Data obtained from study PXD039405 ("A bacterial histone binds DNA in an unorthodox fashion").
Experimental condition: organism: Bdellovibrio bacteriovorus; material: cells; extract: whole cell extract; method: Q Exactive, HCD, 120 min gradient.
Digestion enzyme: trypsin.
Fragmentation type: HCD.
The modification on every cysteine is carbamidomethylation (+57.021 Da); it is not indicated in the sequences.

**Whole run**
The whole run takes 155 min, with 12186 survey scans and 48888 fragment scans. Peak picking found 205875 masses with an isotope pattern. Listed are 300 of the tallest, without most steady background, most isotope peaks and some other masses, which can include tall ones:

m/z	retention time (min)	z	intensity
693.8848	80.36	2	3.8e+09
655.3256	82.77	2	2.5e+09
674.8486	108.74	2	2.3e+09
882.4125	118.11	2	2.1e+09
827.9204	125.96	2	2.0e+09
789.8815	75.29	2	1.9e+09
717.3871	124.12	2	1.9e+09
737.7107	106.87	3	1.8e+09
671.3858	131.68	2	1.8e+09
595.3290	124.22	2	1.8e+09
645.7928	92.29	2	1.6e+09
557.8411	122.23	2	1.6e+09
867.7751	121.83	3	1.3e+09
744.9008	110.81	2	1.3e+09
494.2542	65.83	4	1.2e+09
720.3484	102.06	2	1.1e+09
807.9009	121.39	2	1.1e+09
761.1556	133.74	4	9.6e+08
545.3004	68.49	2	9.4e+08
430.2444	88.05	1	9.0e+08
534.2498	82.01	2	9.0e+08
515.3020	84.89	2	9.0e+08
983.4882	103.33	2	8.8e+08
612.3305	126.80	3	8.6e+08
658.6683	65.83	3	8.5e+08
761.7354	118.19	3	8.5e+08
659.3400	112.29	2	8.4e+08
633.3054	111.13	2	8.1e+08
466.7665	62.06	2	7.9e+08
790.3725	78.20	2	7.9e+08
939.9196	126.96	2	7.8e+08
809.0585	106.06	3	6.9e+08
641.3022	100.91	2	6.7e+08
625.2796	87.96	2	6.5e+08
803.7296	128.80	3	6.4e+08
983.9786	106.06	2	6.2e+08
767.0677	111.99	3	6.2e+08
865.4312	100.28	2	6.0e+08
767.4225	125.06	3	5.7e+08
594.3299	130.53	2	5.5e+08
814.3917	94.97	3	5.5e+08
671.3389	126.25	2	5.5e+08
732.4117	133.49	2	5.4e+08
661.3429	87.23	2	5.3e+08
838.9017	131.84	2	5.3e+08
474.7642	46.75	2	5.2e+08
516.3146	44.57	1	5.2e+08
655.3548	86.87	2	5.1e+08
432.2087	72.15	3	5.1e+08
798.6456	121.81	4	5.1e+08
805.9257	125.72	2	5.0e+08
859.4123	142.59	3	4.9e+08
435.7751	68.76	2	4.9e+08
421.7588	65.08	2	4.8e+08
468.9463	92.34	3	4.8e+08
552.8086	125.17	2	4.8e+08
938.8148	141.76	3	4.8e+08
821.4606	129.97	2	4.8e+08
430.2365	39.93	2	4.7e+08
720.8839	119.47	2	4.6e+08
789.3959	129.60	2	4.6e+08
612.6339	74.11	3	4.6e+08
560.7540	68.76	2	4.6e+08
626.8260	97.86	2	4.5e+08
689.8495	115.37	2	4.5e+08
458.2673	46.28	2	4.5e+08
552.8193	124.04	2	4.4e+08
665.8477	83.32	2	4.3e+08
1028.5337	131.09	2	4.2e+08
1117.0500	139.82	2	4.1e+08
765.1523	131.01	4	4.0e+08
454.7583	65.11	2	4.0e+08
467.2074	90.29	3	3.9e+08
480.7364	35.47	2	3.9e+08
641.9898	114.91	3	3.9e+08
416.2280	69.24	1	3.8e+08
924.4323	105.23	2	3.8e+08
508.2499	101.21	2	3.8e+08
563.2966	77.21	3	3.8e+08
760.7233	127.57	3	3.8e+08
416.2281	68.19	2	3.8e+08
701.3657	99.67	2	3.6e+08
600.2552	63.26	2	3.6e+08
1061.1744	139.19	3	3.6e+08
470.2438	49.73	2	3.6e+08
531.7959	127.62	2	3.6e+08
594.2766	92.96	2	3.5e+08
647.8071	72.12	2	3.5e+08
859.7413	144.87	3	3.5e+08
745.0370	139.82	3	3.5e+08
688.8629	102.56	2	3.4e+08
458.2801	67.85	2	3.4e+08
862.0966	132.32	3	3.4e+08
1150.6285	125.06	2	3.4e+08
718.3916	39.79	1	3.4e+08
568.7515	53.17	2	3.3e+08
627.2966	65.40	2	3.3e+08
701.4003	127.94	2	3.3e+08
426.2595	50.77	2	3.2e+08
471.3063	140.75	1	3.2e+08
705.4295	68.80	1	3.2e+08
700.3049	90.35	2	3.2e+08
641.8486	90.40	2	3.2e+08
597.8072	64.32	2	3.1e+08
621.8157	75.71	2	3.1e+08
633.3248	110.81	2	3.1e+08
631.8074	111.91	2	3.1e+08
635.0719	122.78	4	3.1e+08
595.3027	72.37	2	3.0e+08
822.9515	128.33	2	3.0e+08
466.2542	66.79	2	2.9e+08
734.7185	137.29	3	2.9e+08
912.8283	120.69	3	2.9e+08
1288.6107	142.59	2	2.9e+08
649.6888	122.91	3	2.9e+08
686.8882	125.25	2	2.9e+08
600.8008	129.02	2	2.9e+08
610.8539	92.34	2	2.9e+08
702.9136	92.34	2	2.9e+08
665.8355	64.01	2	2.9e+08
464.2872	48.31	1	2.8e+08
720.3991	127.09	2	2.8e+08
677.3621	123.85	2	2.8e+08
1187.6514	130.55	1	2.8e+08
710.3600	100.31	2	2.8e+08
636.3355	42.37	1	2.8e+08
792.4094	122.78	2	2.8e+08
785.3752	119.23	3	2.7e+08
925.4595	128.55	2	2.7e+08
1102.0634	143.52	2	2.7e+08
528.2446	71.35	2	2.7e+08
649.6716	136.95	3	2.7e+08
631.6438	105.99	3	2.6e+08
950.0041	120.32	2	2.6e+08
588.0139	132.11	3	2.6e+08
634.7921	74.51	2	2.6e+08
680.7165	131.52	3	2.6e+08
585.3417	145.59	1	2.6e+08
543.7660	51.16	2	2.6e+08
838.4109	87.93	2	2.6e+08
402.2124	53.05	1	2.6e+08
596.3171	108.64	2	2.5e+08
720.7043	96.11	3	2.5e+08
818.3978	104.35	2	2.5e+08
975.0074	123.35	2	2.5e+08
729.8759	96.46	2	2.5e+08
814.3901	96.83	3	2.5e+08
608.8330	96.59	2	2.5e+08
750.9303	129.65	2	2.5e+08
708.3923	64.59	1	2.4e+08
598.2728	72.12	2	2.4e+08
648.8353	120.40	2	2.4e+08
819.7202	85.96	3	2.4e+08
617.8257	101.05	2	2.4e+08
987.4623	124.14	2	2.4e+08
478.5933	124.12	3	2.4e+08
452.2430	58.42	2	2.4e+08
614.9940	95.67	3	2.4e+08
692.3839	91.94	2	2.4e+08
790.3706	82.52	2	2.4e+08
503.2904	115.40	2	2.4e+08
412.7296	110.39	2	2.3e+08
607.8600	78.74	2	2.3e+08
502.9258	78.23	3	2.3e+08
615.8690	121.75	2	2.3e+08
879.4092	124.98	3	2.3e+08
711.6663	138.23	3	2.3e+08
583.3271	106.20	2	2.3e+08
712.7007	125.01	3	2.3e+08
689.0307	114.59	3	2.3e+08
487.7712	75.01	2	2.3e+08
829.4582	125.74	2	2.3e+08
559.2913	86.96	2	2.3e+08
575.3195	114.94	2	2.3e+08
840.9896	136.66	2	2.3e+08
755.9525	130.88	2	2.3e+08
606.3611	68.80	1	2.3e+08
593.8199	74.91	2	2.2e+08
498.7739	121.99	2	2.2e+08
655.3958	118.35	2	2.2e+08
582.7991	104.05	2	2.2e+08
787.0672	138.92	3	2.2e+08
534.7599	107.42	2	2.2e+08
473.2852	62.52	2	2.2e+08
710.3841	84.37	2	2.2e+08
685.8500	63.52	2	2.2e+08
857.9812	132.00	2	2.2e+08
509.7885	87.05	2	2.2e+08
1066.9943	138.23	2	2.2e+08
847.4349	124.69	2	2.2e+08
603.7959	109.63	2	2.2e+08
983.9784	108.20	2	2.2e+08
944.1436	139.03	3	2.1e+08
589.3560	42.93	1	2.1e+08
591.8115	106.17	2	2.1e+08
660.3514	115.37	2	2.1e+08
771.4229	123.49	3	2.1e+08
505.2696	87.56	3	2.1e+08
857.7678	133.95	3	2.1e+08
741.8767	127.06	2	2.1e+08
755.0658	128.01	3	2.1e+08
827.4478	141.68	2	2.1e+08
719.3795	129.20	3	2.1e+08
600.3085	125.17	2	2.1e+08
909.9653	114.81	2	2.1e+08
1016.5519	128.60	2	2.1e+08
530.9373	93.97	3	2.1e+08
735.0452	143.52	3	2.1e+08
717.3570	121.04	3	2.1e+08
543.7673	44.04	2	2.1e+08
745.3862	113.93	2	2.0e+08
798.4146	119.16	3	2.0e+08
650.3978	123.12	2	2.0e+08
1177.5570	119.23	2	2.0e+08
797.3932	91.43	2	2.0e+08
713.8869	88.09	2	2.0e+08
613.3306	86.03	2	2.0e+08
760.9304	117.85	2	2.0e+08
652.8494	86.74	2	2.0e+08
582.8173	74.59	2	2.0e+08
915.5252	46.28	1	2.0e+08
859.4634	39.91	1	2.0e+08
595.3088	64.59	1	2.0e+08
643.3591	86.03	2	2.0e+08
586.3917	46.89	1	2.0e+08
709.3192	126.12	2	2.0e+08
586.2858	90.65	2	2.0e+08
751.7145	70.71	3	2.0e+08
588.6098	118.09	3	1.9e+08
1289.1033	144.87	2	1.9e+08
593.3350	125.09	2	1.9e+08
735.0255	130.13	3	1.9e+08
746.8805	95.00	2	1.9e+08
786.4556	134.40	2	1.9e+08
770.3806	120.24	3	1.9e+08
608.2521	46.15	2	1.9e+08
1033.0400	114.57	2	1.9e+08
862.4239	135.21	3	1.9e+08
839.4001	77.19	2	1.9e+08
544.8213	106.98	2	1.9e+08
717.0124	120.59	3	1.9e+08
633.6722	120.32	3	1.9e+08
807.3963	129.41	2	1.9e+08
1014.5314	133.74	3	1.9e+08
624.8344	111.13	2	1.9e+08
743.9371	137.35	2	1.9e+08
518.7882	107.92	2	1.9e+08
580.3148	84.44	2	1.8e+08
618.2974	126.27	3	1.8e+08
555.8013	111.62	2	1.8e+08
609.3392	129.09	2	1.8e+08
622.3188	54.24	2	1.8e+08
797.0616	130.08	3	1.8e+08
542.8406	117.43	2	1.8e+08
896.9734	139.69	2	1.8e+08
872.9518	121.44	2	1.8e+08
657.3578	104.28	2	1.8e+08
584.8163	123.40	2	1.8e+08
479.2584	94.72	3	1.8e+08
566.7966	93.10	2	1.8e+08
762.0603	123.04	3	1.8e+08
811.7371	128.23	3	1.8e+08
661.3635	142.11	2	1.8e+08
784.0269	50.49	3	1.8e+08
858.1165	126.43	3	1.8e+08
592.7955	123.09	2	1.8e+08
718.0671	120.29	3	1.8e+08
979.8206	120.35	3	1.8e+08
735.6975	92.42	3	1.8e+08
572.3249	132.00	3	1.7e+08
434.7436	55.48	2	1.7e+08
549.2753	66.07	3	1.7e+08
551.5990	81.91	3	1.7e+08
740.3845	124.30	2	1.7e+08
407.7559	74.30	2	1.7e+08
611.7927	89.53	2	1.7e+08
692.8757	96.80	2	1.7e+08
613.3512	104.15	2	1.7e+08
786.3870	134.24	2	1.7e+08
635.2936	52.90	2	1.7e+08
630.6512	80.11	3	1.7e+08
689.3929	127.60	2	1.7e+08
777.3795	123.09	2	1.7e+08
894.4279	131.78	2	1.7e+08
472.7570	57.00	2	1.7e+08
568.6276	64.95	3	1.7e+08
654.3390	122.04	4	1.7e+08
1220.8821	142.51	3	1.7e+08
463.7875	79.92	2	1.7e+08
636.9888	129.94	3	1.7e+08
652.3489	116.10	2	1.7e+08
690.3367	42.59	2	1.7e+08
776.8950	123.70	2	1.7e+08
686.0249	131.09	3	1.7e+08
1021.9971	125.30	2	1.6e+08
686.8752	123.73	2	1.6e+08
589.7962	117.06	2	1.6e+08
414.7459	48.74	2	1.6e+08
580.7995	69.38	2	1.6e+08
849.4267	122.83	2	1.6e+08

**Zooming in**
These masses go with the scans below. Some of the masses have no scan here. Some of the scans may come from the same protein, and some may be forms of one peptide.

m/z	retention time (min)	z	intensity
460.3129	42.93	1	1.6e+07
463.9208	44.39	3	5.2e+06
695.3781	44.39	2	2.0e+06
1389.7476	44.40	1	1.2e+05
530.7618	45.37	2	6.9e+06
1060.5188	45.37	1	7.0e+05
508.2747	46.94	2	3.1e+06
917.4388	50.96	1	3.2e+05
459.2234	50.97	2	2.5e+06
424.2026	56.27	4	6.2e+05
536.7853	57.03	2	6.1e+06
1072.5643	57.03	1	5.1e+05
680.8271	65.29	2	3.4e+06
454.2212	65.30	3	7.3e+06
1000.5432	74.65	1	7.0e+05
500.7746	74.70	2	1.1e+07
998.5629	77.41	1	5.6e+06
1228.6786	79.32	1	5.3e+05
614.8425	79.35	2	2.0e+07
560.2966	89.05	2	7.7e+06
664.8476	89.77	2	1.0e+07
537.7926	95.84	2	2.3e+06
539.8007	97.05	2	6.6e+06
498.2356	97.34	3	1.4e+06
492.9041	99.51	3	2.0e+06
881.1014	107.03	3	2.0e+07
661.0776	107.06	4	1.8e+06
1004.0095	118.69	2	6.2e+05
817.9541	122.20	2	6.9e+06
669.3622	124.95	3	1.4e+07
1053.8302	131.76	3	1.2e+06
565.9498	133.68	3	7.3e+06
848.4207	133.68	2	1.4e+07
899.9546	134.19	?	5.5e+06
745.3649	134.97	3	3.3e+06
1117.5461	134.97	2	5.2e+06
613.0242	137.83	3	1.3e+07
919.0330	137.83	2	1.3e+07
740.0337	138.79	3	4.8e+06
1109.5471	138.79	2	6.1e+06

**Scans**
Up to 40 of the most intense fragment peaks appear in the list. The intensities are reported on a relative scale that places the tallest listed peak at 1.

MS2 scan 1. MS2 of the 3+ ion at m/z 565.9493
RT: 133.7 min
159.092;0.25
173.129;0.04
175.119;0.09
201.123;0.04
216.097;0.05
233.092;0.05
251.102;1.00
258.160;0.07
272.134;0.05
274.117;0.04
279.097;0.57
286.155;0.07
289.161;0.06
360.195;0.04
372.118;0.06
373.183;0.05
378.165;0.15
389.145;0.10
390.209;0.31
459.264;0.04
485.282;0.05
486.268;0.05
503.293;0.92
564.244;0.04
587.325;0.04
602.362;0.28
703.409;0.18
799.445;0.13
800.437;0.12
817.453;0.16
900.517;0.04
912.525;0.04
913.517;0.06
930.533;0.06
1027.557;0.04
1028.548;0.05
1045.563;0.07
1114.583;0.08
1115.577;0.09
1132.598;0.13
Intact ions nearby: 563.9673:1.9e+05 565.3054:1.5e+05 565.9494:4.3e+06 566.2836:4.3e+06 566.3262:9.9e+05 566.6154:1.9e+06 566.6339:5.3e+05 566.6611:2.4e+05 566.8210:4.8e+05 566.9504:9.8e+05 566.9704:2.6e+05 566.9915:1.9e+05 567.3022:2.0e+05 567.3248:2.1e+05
Interpreted peaks:
175.119: y_1
289.161: y_2
390.209: y_3
503.293: y_4
602.362: y_5
703.409: y_6
817.453: y_7
930.533: y_8
1045.563: y_9
1132.598: y_10
279.097: b_2
378.165: b_3
564.244: b_4
272.134: y_2-NH3
373.183: y_3-NH3
485.282: y_4-H2O
486.268: y_4-NH3
799.445: y_7-H2O
912.525: y_8-H2O
913.517: y_8-NH3
1027.557: y_9-H2O
1114.583: y_10-H2O
1115.577: y_10-NH3
251.102: a_2
173.129: int TV-CO
201.123: int TV
216.097: int NT
258.160: int VW-CO
274.117: int WS
286.155: int VW
389.145: int WSD
159.092: Imm-W
Proposed peptide: DYVWSDLNTVLTNR
P(correct): 0.99
Other possibilities: none
From: Methionine--tRNA ligase (metG, Q6MMA3)

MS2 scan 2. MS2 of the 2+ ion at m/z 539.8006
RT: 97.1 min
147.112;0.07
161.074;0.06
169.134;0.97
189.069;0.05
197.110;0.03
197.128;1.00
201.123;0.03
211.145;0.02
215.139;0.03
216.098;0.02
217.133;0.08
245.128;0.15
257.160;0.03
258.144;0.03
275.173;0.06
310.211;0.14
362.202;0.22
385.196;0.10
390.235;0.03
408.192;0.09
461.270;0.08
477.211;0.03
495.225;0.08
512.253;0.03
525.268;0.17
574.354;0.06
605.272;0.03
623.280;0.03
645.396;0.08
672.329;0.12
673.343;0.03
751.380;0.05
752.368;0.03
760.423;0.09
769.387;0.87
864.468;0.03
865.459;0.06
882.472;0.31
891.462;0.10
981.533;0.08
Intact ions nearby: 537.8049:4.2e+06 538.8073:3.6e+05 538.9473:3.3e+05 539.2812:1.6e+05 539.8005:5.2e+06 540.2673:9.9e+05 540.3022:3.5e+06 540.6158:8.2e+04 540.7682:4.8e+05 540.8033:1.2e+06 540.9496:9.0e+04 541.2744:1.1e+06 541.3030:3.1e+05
Interpreted peaks:
147.112: y_1
275.173: y_2
362.202: y_3
525.268: y_4
672.329: y_5
769.387: y_6
385.196: y_6^2
882.472: y_7
981.533: y_8
197.128: b_2
310.211: b_3
257.160: y_2-H2O
258.144: y_2-NH3
751.380: y_6-H2O
752.368: y_6-NH3
864.468: y_7-H2O
169.134: a_2
211.145: int LP
216.098: int SQ
217.133: int PF-CO
245.128: int PF
408.192: int PFY
495.225: int PFYS
623.280: int PFYSQ
Proposed peptide: PVLPFYSQK
P(correct): 0.99
Other possibilities: none
From: Methionine--tRNA ligase (metG, Q6MMA3)

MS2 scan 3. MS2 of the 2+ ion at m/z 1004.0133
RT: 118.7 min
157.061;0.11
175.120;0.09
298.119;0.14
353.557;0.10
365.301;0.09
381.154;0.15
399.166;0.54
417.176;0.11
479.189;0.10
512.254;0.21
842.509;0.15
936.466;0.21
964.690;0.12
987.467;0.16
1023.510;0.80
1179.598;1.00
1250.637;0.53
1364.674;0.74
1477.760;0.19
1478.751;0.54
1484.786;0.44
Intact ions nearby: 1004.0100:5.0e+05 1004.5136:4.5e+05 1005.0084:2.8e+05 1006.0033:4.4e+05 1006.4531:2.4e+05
Interpreted peaks:
175.120: y_1
936.466: y_10
1023.510: y_11
512.254: y_11^2
1179.598: y_13
1250.637: y_14
1364.674: y_15
1477.760: y_16
417.176: b_3
298.119: b_2-H2O
399.166: b_3-H2O
Proposed peptide: EWTIINAGVSGSTTASGLSR
P(correct): 0.90
Other possibilities: none
From: Lipase/acylhydrolase domain protein (Bd0340, Q6MQW3)

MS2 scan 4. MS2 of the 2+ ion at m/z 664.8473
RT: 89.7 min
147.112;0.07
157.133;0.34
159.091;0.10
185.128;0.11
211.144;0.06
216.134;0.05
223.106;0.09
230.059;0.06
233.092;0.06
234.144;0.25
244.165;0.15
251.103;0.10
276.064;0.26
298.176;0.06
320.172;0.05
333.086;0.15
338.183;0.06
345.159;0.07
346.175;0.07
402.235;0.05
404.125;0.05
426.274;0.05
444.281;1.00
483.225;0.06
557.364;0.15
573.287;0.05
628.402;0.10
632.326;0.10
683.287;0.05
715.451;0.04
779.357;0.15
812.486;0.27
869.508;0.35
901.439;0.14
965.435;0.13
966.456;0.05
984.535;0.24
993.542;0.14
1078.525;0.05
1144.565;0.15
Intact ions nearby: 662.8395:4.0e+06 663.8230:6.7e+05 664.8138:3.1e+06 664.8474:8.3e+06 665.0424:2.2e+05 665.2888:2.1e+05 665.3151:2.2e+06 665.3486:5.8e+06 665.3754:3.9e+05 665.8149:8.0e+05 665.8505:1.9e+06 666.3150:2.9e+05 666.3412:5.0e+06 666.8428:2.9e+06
Interpreted peaks:
147.112: y_1
234.144: y_2
444.281: y_4
557.364: y_5
628.402: y_6
812.486: y_8
869.508: y_9
984.535: y_10
1144.565: y_11
185.128: b_2
345.159: b_3
216.134: y_2-H2O
426.274: y_4-H2O
683.287: b_7-H2O
157.133: a_2
211.144: int LP
276.064: int CD
298.176: int PLS
333.086: int CDG
Proposed peptide: ALCDGPSALPLSK
P(correct): 0.99
Other possibilities: none
From: 2-dehydro-3-deoxyphosphooctonate aldolase (kdsA, P61653)

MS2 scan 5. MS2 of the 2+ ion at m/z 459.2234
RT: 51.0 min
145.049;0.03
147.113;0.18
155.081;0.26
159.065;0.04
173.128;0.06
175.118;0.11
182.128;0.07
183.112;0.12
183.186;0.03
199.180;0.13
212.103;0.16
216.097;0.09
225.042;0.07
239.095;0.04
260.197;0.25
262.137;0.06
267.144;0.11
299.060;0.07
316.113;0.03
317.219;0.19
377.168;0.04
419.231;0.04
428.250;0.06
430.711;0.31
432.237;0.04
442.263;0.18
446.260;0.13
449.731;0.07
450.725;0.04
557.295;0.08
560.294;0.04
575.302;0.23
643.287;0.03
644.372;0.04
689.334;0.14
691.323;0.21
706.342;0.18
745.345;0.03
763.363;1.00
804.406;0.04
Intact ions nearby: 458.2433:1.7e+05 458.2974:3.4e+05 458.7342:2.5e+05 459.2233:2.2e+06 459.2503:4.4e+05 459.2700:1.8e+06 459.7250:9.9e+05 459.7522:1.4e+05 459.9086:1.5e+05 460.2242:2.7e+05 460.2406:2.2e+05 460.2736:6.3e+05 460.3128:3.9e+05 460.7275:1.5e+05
Interpreted peaks:
147.113: y_1
260.197: y_2
317.219: y_3
446.260: y_4
575.302: y_5
706.342: y_6
763.363: y_7
430.711: y_8^2
155.081: b_2
212.103: b_3
428.250: y_4-H2O
557.295: y_5-H2O
316.113: int EEG
Proposed peptide: GPGMEEGLK
P(correct): 0.99
Other possibilities: none
From: 2-dehydro-3-deoxyphosphooctonate aldolase (kdsA, P61653)

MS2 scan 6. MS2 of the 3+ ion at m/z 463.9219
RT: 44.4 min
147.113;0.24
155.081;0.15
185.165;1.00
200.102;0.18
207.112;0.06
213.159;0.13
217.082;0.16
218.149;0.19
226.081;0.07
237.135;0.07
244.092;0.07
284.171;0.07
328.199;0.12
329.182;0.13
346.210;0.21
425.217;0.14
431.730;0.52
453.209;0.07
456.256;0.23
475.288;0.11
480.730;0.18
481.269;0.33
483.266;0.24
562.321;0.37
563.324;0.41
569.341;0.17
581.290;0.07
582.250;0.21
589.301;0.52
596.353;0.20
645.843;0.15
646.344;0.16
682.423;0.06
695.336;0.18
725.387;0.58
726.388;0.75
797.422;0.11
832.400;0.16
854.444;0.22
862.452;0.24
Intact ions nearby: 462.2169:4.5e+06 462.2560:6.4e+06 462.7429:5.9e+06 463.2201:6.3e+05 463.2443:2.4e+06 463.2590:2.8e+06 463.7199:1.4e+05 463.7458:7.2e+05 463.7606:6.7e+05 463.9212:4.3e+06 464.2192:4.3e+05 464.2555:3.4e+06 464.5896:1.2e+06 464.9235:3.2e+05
Interpreted peaks:
147.113: y_1
218.149: y_2
346.210: y_3
483.266: y_4
596.353: y_5
725.387: y_6
862.452: y_7
431.730: y_7^2
481.269: y_8^2
589.301: y_10^2
645.843: y_11^2
213.159: b_2
328.199: y_3-H2O
329.182: y_3-NH3
185.165: a_2
200.102: int QA
217.082: int TD
237.135: int VH
453.209: int TDVH
646.344: y_11^2 iso1
Proposed peptide: VITDVHEIHQAK
P(correct): 0.99
Other possibilities: none
From: 2-dehydro-3-deoxyphosphooctonate aldolase (kdsA, P61653)

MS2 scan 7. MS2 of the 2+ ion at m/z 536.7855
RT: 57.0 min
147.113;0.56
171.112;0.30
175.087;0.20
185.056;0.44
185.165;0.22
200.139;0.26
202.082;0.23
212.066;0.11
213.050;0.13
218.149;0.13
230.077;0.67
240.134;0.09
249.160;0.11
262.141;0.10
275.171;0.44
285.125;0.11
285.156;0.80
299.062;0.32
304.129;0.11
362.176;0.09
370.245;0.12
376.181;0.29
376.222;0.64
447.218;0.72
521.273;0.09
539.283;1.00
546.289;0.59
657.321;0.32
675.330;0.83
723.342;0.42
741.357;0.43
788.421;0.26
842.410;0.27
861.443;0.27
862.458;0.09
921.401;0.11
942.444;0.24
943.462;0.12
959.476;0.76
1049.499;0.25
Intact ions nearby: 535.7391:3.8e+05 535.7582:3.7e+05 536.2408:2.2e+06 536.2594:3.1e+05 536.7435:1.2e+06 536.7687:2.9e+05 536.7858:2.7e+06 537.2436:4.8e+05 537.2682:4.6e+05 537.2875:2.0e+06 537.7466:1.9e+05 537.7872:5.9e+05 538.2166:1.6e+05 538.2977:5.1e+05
Interpreted peaks:
147.113: y_1
262.141: y_2
376.181: y_3
447.218: y_4
546.289: y_5
675.330: y_6
788.421: y_7
959.476: y_9
171.112: b_2
285.156: b_3
657.321: y_6-H2O
942.444: y_9-NH3
202.082: int ND-CO
230.077: int ND
Proposed peptide: IGNIEVANDK
P(correct): 0.99
Other possibilities: none
From: 2-dehydro-3-deoxyphosphooctonate aldolase (kdsA, P61653)

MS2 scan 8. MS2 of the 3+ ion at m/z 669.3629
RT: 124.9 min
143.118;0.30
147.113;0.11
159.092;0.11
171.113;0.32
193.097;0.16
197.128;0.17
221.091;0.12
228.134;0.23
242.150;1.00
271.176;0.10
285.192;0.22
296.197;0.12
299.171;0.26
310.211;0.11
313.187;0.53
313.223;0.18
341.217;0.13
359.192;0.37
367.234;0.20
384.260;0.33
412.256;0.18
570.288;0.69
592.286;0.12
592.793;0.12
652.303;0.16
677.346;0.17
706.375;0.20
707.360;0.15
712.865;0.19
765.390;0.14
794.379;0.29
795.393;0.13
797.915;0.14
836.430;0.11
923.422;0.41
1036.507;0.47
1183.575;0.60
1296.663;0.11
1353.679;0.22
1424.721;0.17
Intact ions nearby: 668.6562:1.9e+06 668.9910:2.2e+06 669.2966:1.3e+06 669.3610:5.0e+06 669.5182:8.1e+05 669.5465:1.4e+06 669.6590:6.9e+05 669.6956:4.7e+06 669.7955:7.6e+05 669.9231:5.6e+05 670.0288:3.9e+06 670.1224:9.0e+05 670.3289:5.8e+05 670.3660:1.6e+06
Interpreted peaks:
147.113: y_1
359.192: y_3
570.288: y_5
794.379: y_7
923.422: y_8
1036.507: y_9
1183.575: y_10
592.286: y_10^2
1296.663: y_11
1353.679: y_12
677.346: y_12^2
1424.721: y_13
712.865: y_13^2
797.915: y_15^2
242.150: b_3
313.187: b_4
412.256: b_5
285.192: a_4
384.260: a_5
143.118: int GL-CO
171.113: int GL
228.134: int AVG
299.171: int GLAG
341.217: int GLAV
592.793: y_10^2 iso1
Proposed peptide: AGLAVGLAGLFIESHPNPDK
P(correct): 0.99
Other possibilities: none
From: 2-dehydro-3-deoxyphosphooctonate aldolase (kdsA, P61653)

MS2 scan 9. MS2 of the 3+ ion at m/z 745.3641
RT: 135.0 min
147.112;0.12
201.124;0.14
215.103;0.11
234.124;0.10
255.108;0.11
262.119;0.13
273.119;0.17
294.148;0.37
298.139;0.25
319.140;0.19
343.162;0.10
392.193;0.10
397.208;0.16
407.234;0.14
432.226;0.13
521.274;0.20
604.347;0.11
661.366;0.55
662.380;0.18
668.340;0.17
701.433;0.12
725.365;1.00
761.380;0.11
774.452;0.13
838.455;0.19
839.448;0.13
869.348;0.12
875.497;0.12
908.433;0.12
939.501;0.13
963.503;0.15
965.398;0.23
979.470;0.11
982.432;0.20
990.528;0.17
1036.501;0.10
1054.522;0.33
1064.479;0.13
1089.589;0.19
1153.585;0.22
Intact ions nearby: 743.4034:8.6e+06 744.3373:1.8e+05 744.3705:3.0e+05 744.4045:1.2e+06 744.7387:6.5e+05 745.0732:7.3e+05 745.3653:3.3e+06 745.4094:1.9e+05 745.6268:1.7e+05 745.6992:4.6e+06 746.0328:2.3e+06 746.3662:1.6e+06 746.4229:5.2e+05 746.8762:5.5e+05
Interpreted peaks:
147.112: y_1
294.148: y_2
407.234: y_3
521.274: y_4
668.340: y_5
725.365: y_6
838.455: y_7
939.501: y_8
1054.522: y_9
1153.585: y_10
273.119: b_3
869.348: b_8
982.432: b_9
604.347: y_5-CH4SO
661.366: y_6-CH4SO
774.452: y_7-CH4SO
875.497: y_8-CH4SO
990.528: y_9-CH4SO
1036.501: y_9-H2O
1089.589: y_10-CH4SO
255.108: b_3-H2O
965.398: b_9-NH3
1064.479: b_10-NH3
215.103: int VD
234.124: int NF-CO
262.119: int NF
319.140: int NFG
343.162: int DNL
432.226: int LGFN
Proposed peptide: GTNFGYDNLVVDTLGFNIM[+15.9949]K
P(correct): 0.99
Other possibilities: none
From: 2-dehydro-3-deoxyphosphooctonate aldolase (kdsA, P61653)

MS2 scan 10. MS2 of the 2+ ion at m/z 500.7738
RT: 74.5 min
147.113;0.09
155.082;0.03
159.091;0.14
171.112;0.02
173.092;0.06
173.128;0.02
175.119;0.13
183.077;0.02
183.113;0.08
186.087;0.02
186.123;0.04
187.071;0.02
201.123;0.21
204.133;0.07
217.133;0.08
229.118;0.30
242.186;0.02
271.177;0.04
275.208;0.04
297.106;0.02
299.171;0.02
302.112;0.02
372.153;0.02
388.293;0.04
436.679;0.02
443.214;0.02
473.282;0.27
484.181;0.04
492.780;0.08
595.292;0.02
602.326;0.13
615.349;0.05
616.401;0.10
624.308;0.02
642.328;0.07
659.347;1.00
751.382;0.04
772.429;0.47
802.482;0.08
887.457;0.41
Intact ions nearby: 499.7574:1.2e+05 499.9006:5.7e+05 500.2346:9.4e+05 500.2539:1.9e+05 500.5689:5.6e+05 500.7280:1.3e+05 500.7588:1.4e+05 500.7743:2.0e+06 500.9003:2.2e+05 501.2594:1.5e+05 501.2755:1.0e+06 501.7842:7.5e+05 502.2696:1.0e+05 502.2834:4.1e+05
Interpreted peaks:
175.119: y_1
473.282: y_4
602.326: y_5
659.347: y_6
772.429: y_7
887.457: y_8
229.118: b_2
271.177: y_2-NH3
201.123: a_2
171.112: int IG
186.087: int GQ
187.071: int GE
299.171: int GQI
372.153: int GEGQ
Proposed peptide: IDIGEGQIR
P(correct): 0.99
Other possibilities: none
From: Methionine--tRNA ligase (metG, Q6MMA3)

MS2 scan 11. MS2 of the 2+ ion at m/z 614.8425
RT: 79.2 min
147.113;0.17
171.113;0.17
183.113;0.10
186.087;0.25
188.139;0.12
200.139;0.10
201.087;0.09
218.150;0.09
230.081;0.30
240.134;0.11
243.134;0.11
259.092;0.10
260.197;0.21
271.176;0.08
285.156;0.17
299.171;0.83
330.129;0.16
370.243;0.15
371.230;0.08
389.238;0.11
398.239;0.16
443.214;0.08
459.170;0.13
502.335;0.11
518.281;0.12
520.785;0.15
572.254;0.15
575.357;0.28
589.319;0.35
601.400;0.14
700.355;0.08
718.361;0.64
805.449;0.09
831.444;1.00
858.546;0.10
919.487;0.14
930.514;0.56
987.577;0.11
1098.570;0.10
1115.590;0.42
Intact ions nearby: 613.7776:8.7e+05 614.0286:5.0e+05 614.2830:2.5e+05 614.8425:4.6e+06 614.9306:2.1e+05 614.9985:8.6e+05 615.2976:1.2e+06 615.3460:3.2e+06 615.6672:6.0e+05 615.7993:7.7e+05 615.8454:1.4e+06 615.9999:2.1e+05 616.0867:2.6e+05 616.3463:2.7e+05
Interpreted peaks:
147.113: y_1
260.197: y_2
389.238: y_3
518.281: y_4
589.319: y_5
718.361: y_6
831.444: y_7
930.514: y_8
1115.590: y_10
171.113: b_2
299.171: b_3
398.239: b_4
371.230: y_3-H2O
700.355: y_6-H2O
520.785: y_9-H2O^2
1098.570: y_10-NH3
271.176: a_3
370.243: a_4
186.087: int GQ
201.087: int EA
243.134: int IE
259.092: int EE
285.156: int GQV
330.129: int EAE
443.214: int IEAE
459.170: int EAEE
Proposed peptide: IGQVIEAEEIK
P(correct): 0.99
Other possibilities: none
From: Methionine--tRNA ligase (metG, Q6MMA3)

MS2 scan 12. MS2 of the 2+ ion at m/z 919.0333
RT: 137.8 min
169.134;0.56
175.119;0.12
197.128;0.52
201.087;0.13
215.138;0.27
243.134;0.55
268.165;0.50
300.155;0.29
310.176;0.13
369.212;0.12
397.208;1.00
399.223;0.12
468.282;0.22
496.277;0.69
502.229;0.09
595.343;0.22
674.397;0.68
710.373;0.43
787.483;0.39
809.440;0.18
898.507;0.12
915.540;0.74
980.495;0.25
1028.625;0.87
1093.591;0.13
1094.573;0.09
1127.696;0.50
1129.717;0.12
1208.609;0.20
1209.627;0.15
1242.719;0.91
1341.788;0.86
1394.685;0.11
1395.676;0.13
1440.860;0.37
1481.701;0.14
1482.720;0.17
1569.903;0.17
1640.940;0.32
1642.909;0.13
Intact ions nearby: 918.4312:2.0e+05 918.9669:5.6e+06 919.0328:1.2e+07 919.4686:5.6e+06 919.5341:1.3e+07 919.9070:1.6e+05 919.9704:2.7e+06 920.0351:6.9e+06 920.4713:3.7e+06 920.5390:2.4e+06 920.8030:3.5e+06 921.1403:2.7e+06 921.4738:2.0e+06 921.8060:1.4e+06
Interpreted peaks:
175.119: y_1
674.397: y_6
787.483: y_7
915.540: y_8
1028.625: y_9
1127.696: y_10
1242.719: y_11
1341.788: y_12
1440.860: y_13
1569.903: y_14
1640.940: y_15
197.128: b_2
268.165: b_3
397.208: b_4
496.277: b_5
595.343: b_6
710.373: b_7
809.440: b_8
898.507: y_8-NH3
169.134: a_2
369.212: a_4
468.282: a_5
201.087: int AE
300.155: int VAE
399.223: int VAEV
Proposed peptide: PVAEVVDVIQLPAFLAR
P(correct): 0.99
Other possibilities: none
From: 2-dehydro-3-deoxyphosphooctonate aldolase (kdsA, P61653)

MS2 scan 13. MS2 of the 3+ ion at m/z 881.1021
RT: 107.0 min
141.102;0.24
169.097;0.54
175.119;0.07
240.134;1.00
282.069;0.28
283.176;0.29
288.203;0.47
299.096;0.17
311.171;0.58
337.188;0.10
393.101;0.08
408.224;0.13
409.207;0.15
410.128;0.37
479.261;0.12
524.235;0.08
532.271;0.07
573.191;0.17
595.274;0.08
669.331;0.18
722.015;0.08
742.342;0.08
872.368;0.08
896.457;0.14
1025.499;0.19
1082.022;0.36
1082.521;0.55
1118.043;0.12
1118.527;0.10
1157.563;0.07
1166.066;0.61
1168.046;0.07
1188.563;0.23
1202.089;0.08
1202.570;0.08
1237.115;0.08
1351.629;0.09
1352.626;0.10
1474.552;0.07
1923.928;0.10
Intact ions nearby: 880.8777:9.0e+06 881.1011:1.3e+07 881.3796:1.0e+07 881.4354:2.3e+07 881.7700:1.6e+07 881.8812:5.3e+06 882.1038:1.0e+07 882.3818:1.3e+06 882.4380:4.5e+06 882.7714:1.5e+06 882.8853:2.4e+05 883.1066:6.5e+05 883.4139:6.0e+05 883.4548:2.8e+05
Interpreted peaks:
409.207: y_3
524.235: y_4
595.274: y_5
742.342: y_6
1082.022: y_21^2
1166.066: y_23^2
169.097: b_2
240.134: b_3
311.171: b_4
408.224: b_5
479.261: b_6
1157.563: y_23-NH3^2
141.102: a_2
283.176: a_4
337.188: int APAP
1082.521: y_21^2 iso1
Proposed peptide: PAAAPAPAAAATAGDRPAEIEFADFDK
P(correct): 0.90
Other possibilities: none
From: Methionine--tRNA ligase (metG, Q6MMA3)

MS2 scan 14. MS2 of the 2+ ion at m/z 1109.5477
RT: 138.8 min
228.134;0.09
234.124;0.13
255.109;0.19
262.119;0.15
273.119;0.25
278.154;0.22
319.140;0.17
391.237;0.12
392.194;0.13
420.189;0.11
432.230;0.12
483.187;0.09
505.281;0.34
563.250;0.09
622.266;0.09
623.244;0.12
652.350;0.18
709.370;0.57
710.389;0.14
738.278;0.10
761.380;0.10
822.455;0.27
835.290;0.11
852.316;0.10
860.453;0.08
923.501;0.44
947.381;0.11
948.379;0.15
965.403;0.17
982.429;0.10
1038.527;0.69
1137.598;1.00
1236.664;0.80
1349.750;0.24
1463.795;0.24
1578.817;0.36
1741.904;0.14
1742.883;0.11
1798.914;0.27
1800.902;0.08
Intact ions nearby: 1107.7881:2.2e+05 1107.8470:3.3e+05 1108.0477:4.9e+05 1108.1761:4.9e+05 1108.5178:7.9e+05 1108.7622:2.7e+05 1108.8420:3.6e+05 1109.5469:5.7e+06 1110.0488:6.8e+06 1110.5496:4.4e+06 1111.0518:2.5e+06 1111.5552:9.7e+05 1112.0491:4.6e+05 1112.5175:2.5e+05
Compared with scan 9, the neutral mass is about 15.99 Da lighter. The peaks in common include scan 9's b_3 and b_9. Shifted by that mass: scan 9's y_2 to 278.154, y_3 to 391.237, y_4 to 505.281, y_5 to 652.350, y_6 to 709.370.
Interpreted peaks:
278.154: y_2
391.237: y_3
505.281: y_4
652.350: y_5
709.370: y_6
822.455: y_7
923.501: y_8
1038.527: y_9
1137.598: y_10
1236.664: y_11
1349.750: y_12
1463.795: y_13
1578.817: y_14
1798.914: y_16
273.119: b_3
420.189: b_4
982.429: b_9
255.109: b_3-H2O
622.266: b_6-H2O
623.244: b_6-NH3
738.278: b_7-NH3
852.316: b_8-NH3
965.403: b_9-NH3
392.194: a_4
228.134: int NL
234.124: int NF-CO
262.119: int NF
319.140: int NFG
483.187: int FGYD
Proposed peptide: GTNFGYDNLVVDTLGFNIMK
P(correct): 0.99
Other possibilities: none
From: 2-dehydro-3-deoxyphosphooctonate aldolase (kdsA, P61653)

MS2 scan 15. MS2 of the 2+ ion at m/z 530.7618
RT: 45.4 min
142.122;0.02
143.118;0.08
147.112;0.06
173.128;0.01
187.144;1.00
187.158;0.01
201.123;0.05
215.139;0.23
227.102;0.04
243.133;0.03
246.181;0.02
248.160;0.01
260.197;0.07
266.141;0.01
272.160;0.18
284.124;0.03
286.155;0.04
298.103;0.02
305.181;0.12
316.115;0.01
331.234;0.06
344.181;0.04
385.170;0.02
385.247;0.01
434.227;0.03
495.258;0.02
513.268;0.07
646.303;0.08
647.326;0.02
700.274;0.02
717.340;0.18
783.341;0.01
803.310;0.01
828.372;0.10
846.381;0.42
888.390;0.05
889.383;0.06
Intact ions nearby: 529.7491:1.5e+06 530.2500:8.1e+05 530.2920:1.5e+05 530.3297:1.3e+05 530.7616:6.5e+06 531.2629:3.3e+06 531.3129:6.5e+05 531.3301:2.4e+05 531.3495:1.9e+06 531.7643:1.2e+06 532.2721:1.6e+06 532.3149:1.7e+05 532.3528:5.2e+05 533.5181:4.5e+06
Interpreted peaks:
147.112: y_1
248.160: y_2
305.181: y_3
434.227: y_4
266.141: y_5^2
646.303: y_6
717.340: y_7
846.381: y_8
215.139: b_2
344.181: b_3
513.268: y_5-H2O
828.372: y_8-H2O
187.144: a_2
227.102: int PE
243.133: int LE
284.124: int ADP
298.103: int EAD-H2O
316.115: int EAD
385.170: int PEGT
Proposed peptide: TLEADPEGTK
P(correct): 0.99
Other possibilities: none
From: Methionine--tRNA ligase (metG, Q6MMA3)

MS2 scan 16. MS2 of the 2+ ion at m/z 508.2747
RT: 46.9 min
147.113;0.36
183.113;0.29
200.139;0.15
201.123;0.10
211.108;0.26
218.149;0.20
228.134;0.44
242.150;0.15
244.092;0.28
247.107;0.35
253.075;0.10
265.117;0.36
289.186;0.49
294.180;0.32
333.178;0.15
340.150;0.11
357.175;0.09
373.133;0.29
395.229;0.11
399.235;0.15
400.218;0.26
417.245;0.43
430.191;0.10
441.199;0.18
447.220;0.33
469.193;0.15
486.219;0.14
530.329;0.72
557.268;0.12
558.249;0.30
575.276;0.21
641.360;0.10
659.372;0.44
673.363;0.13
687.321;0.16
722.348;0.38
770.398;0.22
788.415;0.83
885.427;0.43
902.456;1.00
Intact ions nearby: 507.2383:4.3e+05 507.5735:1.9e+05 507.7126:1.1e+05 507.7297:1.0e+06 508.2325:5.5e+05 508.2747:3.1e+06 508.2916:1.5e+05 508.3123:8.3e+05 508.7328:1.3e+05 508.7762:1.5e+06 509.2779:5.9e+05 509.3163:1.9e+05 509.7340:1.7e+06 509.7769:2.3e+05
Interpreted peaks:
147.113: y_1
218.149: y_2
289.186: y_3
417.245: y_4
530.329: y_5
659.372: y_6
788.415: y_7
902.456: y_8
228.134: b_2
357.175: b_3
486.219: b_4
201.123: y_2-NH3
399.235: y_4-H2O
400.218: y_4-NH3
641.360: y_6-H2O
770.398: y_7-H2O
885.427: y_8-NH3
211.108: b_2-NH3
340.150: b_3-NH3
469.193: b_4-NH3
200.139: a_2
242.150: int IQ
244.092: int NE
373.133: int NEE
Proposed peptide: INEEIQAAK
P(correct): 0.99
Other possibilities: none
From: Methionine--tRNA ligase (metG, Q6MMA3)

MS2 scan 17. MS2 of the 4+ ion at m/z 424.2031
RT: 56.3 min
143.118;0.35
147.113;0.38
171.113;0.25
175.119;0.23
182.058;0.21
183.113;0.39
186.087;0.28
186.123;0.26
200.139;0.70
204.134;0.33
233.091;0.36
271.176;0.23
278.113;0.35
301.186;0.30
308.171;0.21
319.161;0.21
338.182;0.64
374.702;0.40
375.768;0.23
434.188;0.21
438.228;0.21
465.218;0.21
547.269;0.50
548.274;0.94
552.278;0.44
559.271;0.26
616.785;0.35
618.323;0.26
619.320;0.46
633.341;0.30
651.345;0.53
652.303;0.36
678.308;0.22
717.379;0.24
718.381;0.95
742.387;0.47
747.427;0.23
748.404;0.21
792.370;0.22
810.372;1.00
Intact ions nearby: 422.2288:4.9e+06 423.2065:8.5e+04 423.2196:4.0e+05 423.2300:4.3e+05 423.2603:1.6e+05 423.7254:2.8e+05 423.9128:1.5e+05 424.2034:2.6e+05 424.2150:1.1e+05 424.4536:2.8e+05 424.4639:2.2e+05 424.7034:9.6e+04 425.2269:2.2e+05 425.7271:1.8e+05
Interpreted peaks:
147.113: y_1
810.372: y_7
559.271: y_10^2
616.785: y_11^2
652.303: y_12^2
278.113: b_2
792.370: y_7-H2O
465.218: y_8-H2O^2
308.171: int GIH
Proposed peptide: YNLADGIHPNEEGHK
P(correct): 0.99
Other possibilities: none
From: Lipase/acylhydrolase domain protein (Bd0340, Q6MQW3)
Probably co-isolated: GAGLLDDGK [z=2] - b_3 186.087, y_2 204.134, y_3 319.161, y_4 434.188, y_5 547.269, y_7 717.379

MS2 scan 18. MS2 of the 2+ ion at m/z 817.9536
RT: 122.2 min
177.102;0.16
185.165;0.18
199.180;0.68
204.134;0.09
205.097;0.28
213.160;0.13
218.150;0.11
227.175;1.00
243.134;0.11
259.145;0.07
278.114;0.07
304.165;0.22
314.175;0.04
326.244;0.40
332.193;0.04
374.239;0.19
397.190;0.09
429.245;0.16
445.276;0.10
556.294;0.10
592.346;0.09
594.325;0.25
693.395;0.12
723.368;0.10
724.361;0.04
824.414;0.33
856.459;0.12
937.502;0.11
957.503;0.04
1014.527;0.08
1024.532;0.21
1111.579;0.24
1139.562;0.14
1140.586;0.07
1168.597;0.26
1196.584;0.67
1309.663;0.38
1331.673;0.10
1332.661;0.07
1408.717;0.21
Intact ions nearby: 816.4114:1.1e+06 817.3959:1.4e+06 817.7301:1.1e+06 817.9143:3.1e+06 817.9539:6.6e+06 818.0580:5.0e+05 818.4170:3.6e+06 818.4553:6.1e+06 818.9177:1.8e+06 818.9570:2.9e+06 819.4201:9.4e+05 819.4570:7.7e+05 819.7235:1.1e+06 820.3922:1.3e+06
Interpreted peaks:
218.150: y_2
374.239: y_4
594.325: y_6
723.368: y_7
824.414: y_8
937.502: y_9
1024.532: y_10
1139.562: y_11
1196.584: y_12
1309.663: y_13
227.175: b_2
326.244: b_3
199.180: a_2
185.165: int IV-CO
213.160: int IV
278.114: int GYG
Proposed peptide: LIVLGDSLTEGYGVAK
P(correct): 0.99
Other possibilities: none
From: Lipase/acylhydrolase domain protein (Bd0340, Q6MQW3)

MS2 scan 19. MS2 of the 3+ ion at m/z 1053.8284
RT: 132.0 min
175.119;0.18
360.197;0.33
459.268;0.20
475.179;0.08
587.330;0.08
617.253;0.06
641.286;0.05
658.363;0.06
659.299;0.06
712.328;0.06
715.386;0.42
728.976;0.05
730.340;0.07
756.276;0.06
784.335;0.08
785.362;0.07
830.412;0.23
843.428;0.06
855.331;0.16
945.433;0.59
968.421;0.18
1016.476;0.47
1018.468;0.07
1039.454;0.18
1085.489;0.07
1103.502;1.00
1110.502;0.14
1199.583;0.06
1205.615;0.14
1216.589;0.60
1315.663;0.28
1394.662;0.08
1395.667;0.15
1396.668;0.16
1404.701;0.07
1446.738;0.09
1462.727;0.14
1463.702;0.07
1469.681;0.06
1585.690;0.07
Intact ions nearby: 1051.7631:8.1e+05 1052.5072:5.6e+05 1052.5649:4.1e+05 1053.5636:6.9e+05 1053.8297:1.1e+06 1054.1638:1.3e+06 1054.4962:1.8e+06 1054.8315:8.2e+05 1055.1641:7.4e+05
Interpreted peaks:
175.119: y_1
360.197: y_3
459.268: y_4
587.330: y_5
658.363: y_6
715.386: y_7
830.412: y_8
945.433: y_9
1016.476: y_10
1103.502: y_11
1216.589: y_12
1315.663: y_13
1462.727: y_14
756.276: b_7
855.331: b_8
968.421: b_9
1039.454: b_10
1110.502: b_11
1085.489: y_11-H2O
1199.583: y_12-NH3
1469.681: y_30-NH3^2
Proposed peptide: FGMSEGM[+15.9949]VLAAGTGGSDLFVLSADDGAQVGQR
P(correct): 0.50
Other possibilities: FGM[+15.9949]SEGMVLAAGTGGSDLFVLSADDGAQVGQR (confidence 0.50)
The peaks do not settle the modification site.
From: Methionine--tRNA ligase (metG, Q6MMA3)

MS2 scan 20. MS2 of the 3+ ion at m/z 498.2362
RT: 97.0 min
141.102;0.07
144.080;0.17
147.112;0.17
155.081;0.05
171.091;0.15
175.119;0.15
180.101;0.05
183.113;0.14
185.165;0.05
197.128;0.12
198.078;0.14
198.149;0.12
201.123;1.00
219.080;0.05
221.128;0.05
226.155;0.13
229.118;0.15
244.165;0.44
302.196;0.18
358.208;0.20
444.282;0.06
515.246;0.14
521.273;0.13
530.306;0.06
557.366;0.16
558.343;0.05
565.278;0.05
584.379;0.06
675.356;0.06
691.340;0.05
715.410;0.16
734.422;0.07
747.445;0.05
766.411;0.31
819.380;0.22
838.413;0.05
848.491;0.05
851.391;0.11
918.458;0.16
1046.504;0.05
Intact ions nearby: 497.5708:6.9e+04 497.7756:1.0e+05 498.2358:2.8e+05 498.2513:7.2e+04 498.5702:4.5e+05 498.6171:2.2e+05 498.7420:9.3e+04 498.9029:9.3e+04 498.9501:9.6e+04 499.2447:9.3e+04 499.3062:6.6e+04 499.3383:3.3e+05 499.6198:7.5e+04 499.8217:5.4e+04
Interpreted peaks:
147.112: y_1
197.128: y_3^2
530.306: y_4
819.380: y_6
918.458: y_7
1046.504: y_8
229.118: b_2
515.246: y_8-NH3^2
201.123: a_2
Proposed peptide: DLAM[+15.9949]QVCEHFVK
P(correct): 0.99
Other possibilities: none
From: 2-dehydro-3-deoxyphosphooctonate aldolase (kdsA, P61653)

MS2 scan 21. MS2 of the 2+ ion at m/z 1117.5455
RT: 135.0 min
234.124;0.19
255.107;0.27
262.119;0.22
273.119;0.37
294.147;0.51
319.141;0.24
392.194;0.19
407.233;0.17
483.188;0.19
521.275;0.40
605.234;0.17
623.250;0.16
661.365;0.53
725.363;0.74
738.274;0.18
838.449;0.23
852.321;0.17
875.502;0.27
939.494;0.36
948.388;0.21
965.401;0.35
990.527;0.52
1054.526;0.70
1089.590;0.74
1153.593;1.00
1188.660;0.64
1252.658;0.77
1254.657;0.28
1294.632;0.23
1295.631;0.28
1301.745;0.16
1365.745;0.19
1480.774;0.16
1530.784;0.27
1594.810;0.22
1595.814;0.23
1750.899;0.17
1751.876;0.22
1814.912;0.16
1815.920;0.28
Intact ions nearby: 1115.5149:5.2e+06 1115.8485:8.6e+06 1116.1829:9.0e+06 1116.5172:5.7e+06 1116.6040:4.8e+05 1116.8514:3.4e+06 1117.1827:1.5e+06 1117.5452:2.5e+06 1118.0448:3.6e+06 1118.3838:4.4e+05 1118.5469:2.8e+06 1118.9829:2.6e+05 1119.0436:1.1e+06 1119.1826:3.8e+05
The same neutral mass as scan 9, in a different charge state and at about the same time. Recurring here: that scan's y_2, y_3, y_4, y_6, y_7, y_8, y_9 and y_10.
Interpreted peaks:
294.147: y_2
407.233: y_3
521.275: y_4
725.363: y_6
838.449: y_7
939.494: y_8
1054.526: y_9
1153.593: y_10
1252.658: y_11
1365.745: y_12
1594.810: y_14
1814.912: y_16
273.119: b_3
661.365: y_6-CH4SO
875.502: y_8-CH4SO
990.527: y_9-CH4SO
1089.590: y_10-CH4SO
1188.660: y_11-CH4SO
1301.745: y_12-CH4SO
1750.899: y_16-CH4SO
255.107: b_3-H2O
623.250: b_6-NH3
738.274: b_7-NH3
852.321: b_8-NH3
965.401: b_9-NH3
234.124: int NF-CO
262.119: int NF
319.141: int NFG
483.188: int FGYD
1595.814: y_14 iso1
1815.920: y_16 iso1
Proposed peptide: GTNFGYDNLVVDTLGFNIM[+15.9949]K
P(correct): 0.99
Other possibilities: none
From: 2-dehydro-3-deoxyphosphooctonate aldolase (kdsA, P61653)

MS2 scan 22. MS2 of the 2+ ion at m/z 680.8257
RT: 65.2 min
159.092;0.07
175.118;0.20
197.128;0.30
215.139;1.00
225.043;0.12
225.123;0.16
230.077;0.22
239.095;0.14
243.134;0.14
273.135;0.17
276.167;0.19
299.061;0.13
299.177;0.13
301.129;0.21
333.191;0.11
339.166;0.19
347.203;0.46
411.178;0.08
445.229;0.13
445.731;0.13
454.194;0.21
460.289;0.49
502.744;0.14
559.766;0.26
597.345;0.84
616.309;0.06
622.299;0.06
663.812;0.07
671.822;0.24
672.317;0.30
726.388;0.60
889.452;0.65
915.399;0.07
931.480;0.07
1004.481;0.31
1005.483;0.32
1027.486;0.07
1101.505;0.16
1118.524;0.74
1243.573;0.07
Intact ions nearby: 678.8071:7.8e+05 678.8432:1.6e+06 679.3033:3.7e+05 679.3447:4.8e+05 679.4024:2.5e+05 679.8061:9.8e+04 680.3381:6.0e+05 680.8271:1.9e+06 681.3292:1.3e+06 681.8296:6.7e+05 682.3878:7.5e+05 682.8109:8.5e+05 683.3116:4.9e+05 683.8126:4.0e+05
Interpreted peaks:
175.118: y_1
276.167: y_2
347.203: y_3
460.289: y_4
597.345: y_5
299.177: y_5^2
726.388: y_6
889.452: y_7
445.229: y_7^2
1004.481: y_8
502.744: y_8^2
1118.524: y_9
559.766: y_9^2
616.309: y_10^2
243.134: b_2
1101.505: y_9-NH3
225.123: b_2-H2O
339.166: b_3-H2O
454.194: b_4-H2O
215.139: a_2
671.822: precursor-H2O^2
672.317: precursor-NH3^2
230.077: int ND
445.731: y_7^2 iso1
1005.483: y_8 iso1
Proposed peptide: EINDYEHLATR
P(correct): 0.99
Other possibilities: none
From: Methionine--tRNA ligase (metG, Q6MMA3)

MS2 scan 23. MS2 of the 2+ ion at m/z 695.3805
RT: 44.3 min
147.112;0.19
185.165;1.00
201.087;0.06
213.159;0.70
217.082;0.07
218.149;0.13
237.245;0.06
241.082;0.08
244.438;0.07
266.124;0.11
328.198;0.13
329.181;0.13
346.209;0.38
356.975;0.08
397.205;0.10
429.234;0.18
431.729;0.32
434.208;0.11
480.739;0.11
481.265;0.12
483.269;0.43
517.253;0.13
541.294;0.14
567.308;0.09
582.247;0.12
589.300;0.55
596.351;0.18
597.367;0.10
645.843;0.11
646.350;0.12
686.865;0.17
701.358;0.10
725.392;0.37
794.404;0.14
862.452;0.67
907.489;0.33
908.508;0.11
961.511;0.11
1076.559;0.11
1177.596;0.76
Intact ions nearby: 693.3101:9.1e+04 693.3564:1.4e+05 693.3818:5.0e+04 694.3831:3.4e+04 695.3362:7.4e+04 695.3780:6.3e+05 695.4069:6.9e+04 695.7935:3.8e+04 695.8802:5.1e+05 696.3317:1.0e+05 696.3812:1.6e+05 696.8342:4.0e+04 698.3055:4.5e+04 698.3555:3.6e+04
The same neutral mass as scan 6, in a different charge state and at about the same time. The peaks in common include scan 6's y_4, y_5, y_6, y_7, y_7^2, y_8^2, y_10^2 and y_11^2.
Interpreted peaks:
147.112: y_1
218.149: y_2
346.209: y_3
483.269: y_4
596.351: y_5
725.392: y_6
862.452: y_7
431.729: y_7^2
961.511: y_8
481.265: y_8^2
1177.596: y_10
589.300: y_10^2
645.843: y_11^2
213.159: b_2
429.234: b_4
794.404: b_7
907.489: b_8
328.198: y_3-H2O
329.181: y_3-NH3
185.165: a_2
686.865: precursor-NH3^2
217.082: int TD
266.124: int HQ
517.253: int HEIH
646.350: y_11^2 iso1
Proposed peptide: VITDVHEIHQAK
P(correct): 0.99
Other possibilities: none
From: 2-dehydro-3-deoxyphosphooctonate aldolase (kdsA, P61653)

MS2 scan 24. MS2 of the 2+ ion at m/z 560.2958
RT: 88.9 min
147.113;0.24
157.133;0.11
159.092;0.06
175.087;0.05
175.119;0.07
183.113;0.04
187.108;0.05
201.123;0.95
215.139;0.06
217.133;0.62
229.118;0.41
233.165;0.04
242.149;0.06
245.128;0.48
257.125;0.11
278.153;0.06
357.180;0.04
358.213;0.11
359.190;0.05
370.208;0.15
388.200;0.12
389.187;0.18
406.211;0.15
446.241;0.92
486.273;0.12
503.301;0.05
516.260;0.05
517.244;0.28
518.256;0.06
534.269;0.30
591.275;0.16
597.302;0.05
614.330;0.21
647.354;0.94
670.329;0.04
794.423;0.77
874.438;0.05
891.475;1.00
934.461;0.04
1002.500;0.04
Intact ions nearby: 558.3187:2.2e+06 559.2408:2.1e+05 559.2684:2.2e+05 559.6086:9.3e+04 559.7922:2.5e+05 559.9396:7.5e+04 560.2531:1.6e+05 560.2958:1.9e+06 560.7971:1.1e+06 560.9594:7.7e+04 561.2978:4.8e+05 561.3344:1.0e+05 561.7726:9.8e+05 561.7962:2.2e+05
Interpreted peaks:
147.113: y_1
278.153: y_2
406.211: y_3
534.269: y_4
647.354: y_5
794.423: y_6
891.475: y_7
446.241: y_7^2
229.118: b_2
388.200: y_3-H2O
389.187: y_3-NH3
516.260: y_4-H2O
517.244: y_4-NH3
1002.500: y_8-H2O
201.123: a_2
217.133: int PF-CO
242.149: int LQ
245.128: int PF
257.125: int QQ
358.213: int PFL
370.208: int LQQ
486.273: int PFLQ
614.330: int PFLQQ
Proposed peptide: VEPFLQQMK
P(correct): 0.99
Other possibilities: none
From: 2-dehydro-3-deoxyphosphooctonate aldolase (kdsA, P61653)

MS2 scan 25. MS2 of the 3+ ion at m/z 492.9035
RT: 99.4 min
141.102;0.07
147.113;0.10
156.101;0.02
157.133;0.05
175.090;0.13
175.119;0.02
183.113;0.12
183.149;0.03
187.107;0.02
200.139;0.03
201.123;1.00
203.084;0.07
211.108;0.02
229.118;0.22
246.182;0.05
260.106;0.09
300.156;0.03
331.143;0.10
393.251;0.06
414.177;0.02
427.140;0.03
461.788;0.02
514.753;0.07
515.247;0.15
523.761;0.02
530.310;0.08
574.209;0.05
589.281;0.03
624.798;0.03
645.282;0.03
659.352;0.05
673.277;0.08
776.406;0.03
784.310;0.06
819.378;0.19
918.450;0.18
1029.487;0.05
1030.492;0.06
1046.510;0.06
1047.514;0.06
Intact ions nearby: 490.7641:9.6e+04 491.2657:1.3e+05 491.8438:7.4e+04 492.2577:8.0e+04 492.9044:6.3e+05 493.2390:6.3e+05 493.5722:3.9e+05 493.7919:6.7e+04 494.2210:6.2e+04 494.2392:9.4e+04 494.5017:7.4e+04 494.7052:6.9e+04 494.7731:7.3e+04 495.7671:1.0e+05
Compared with scan 20, this peptide measures about 16.00 Da lighter. Recurring here: that scan's b_2, y_1, y_4, y_6, y_7 and y_8.
Interpreted peaks:
147.113: y_1
246.182: y_2
393.251: y_3
530.310: y_4
659.352: y_5
819.378: y_6
918.450: y_7
1046.510: y_8
523.761: y_8^2
589.281: y_9^2
624.798: y_10^2
229.118: b_2
300.156: b_3
1029.487: y_8-NH3
514.753: y_8-H2O^2
515.247: y_8-NH3^2
211.108: b_2-H2O
201.123: a_2
175.090: int AM-CO
203.084: int AM
260.106: int MQ
331.143: int AMQ
414.177: int EHF
427.140: int CEH
574.209: int CEHF
1030.492: y_8-NH3 iso1
1047.514: y_8 iso1
Proposed peptide: DLAMQVCEHFVK
P(correct): 0.99
Other possibilities: none
From: 2-dehydro-3-deoxyphosphooctonate aldolase (kdsA, P61653)

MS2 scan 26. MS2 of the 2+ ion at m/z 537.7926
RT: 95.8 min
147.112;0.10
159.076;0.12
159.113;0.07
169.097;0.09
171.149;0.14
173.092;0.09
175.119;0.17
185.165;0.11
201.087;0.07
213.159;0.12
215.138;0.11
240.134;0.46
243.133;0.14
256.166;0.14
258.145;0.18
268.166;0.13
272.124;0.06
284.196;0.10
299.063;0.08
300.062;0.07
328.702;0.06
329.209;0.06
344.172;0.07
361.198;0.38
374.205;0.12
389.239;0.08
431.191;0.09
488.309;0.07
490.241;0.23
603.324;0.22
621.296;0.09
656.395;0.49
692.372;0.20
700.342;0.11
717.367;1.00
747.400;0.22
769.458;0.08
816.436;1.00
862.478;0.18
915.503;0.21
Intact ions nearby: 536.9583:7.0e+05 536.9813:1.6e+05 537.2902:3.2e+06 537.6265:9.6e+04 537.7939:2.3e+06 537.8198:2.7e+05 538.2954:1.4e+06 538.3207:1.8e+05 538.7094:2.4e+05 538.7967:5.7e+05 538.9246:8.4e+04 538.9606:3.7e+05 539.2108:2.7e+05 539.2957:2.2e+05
Interpreted peaks:
175.119: y_1
361.198: y_2
490.241: y_3
603.324: y_4
717.367: y_5
816.436: y_6
915.503: y_7
159.076: b_2
258.145: b_3
344.172: y_2-NH3
700.342: y_5-NH3
240.134: b_3-H2O
215.138: int IE-CO
243.133: int IE
Proposed peptide: ASVVNIEWR as its M+1 isotope
P(correct): 0.90
Other possibilities: none
Probably co-isolated: EAAFPAVLEK [z=2] - y_1 147.112, b_2 201.087, b_3 272.124, y_3 389.239, y_4 488.309, y_6 656.395

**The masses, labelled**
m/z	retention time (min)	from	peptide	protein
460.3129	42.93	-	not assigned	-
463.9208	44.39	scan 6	VITDVHEIHQAK	kdsA
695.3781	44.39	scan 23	VITDVHEIHQAK	kdsA
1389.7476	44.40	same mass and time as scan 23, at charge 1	VITDVHEIHQAK	kdsA
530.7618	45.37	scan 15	TLEADPEGTK	metG
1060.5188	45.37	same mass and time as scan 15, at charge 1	TLEADPEGTK	metG
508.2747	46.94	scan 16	INEEIQAAK	metG
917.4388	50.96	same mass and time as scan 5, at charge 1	GPGMEEGLK	kdsA
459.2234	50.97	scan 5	GPGMEEGLK	kdsA
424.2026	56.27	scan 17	YNLADGIHPNEEGHK	Lipase/acylhydrolase domain protein (Q6MQW3)
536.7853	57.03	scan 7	IGNIEVANDK	kdsA
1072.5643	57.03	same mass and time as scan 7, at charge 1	IGNIEVANDK	kdsA
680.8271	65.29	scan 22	EINDYEHLATR	metG
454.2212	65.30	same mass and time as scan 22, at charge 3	EINDYEHLATR	metG
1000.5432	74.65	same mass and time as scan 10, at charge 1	IDIGEGQIR	metG
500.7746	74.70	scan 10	IDIGEGQIR	metG
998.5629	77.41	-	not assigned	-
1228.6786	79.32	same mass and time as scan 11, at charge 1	IGQVIEAEEIK	metG
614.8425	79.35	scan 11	IGQVIEAEEIK	metG
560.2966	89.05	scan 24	VEPFLQQMK	kdsA
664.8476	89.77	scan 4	ALCDGPSALPLSK	kdsA
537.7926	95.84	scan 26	ASVVNIEWR as its M+1 isotope	-
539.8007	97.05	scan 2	PVLPFYSQK	metG
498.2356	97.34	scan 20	DLAM[+15.9949]QVCEHFVK	kdsA
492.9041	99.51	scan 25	DLAMQVCEHFVK	kdsA
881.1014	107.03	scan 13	PAAAPAPAAAATAGDRPAEIEFADFDK	metG
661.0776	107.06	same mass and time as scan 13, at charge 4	PAAAPAPAAAATAGDRPAEIEFADFDK	metG
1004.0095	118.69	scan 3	EWTIINAGVSGSTTASGLSR	Lipase/acylhydrolase domain protein (Q6MQW3)
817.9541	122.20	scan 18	LIVLGDSLTEGYGVAK	Lipase/acylhydrolase domain protein (Q6MQW3)
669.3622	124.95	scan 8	AGLAVGLAGLFIESHPNPDK	kdsA
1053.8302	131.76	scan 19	FGMSEGM[+15.9949]VLAAGTGGSDLFVLSADDGAQVGQR (site uncertain)	metG
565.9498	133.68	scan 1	DYVWSDLNTVLTNR	metG
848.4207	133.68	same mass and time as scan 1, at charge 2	DYVWSDLNTVLTNR	metG
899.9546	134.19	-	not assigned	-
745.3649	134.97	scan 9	GTNFGYDNLVVDTLGFNIM[+15.9949]K	kdsA
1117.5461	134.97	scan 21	GTNFGYDNLVVDTLGFNIM[+15.9949]K	kdsA
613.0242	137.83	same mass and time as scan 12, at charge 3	PVAEVVDVIQLPAFLAR	kdsA
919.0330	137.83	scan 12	PVAEVVDVIQLPAFLAR	kdsA
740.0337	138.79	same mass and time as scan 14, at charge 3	GTNFGYDNLVVDTLGFNIMK	kdsA
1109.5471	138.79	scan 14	GTNFGYDNLVVDTLGFNIMK	kdsA

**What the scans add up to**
- Scans 1, 2, 10, 11, 13, 15, 16, 19 and 22: 9 peptides of Methionine--tRNA ligase (metG, Q6MMA3). These scans cover residues 461-470, 489-497, 506-530, 546-554, 562-588, 593-603, 613-621 and 654-685 of its 687 residues.
- Scans 3, 17 and 18: 3 peptides of Lipase/acylhydrolase domain protein (Bd0340, Q6MQW3). These scans cover residues 22-37, 56-75 and 171-185 of its 199 residues.
- Scans 4, 5, 6, 7, 8, 9, 12, 14, 20, 21, 23, 24 and 25: 9 peptides of 2-dehydro-3-deoxyphosphooctonate aldolase (kdsA, P61653). These scans cover residues 12-21, 36-47, 75-83, 96-124, 173-192 and 231-272 of its 288 residues.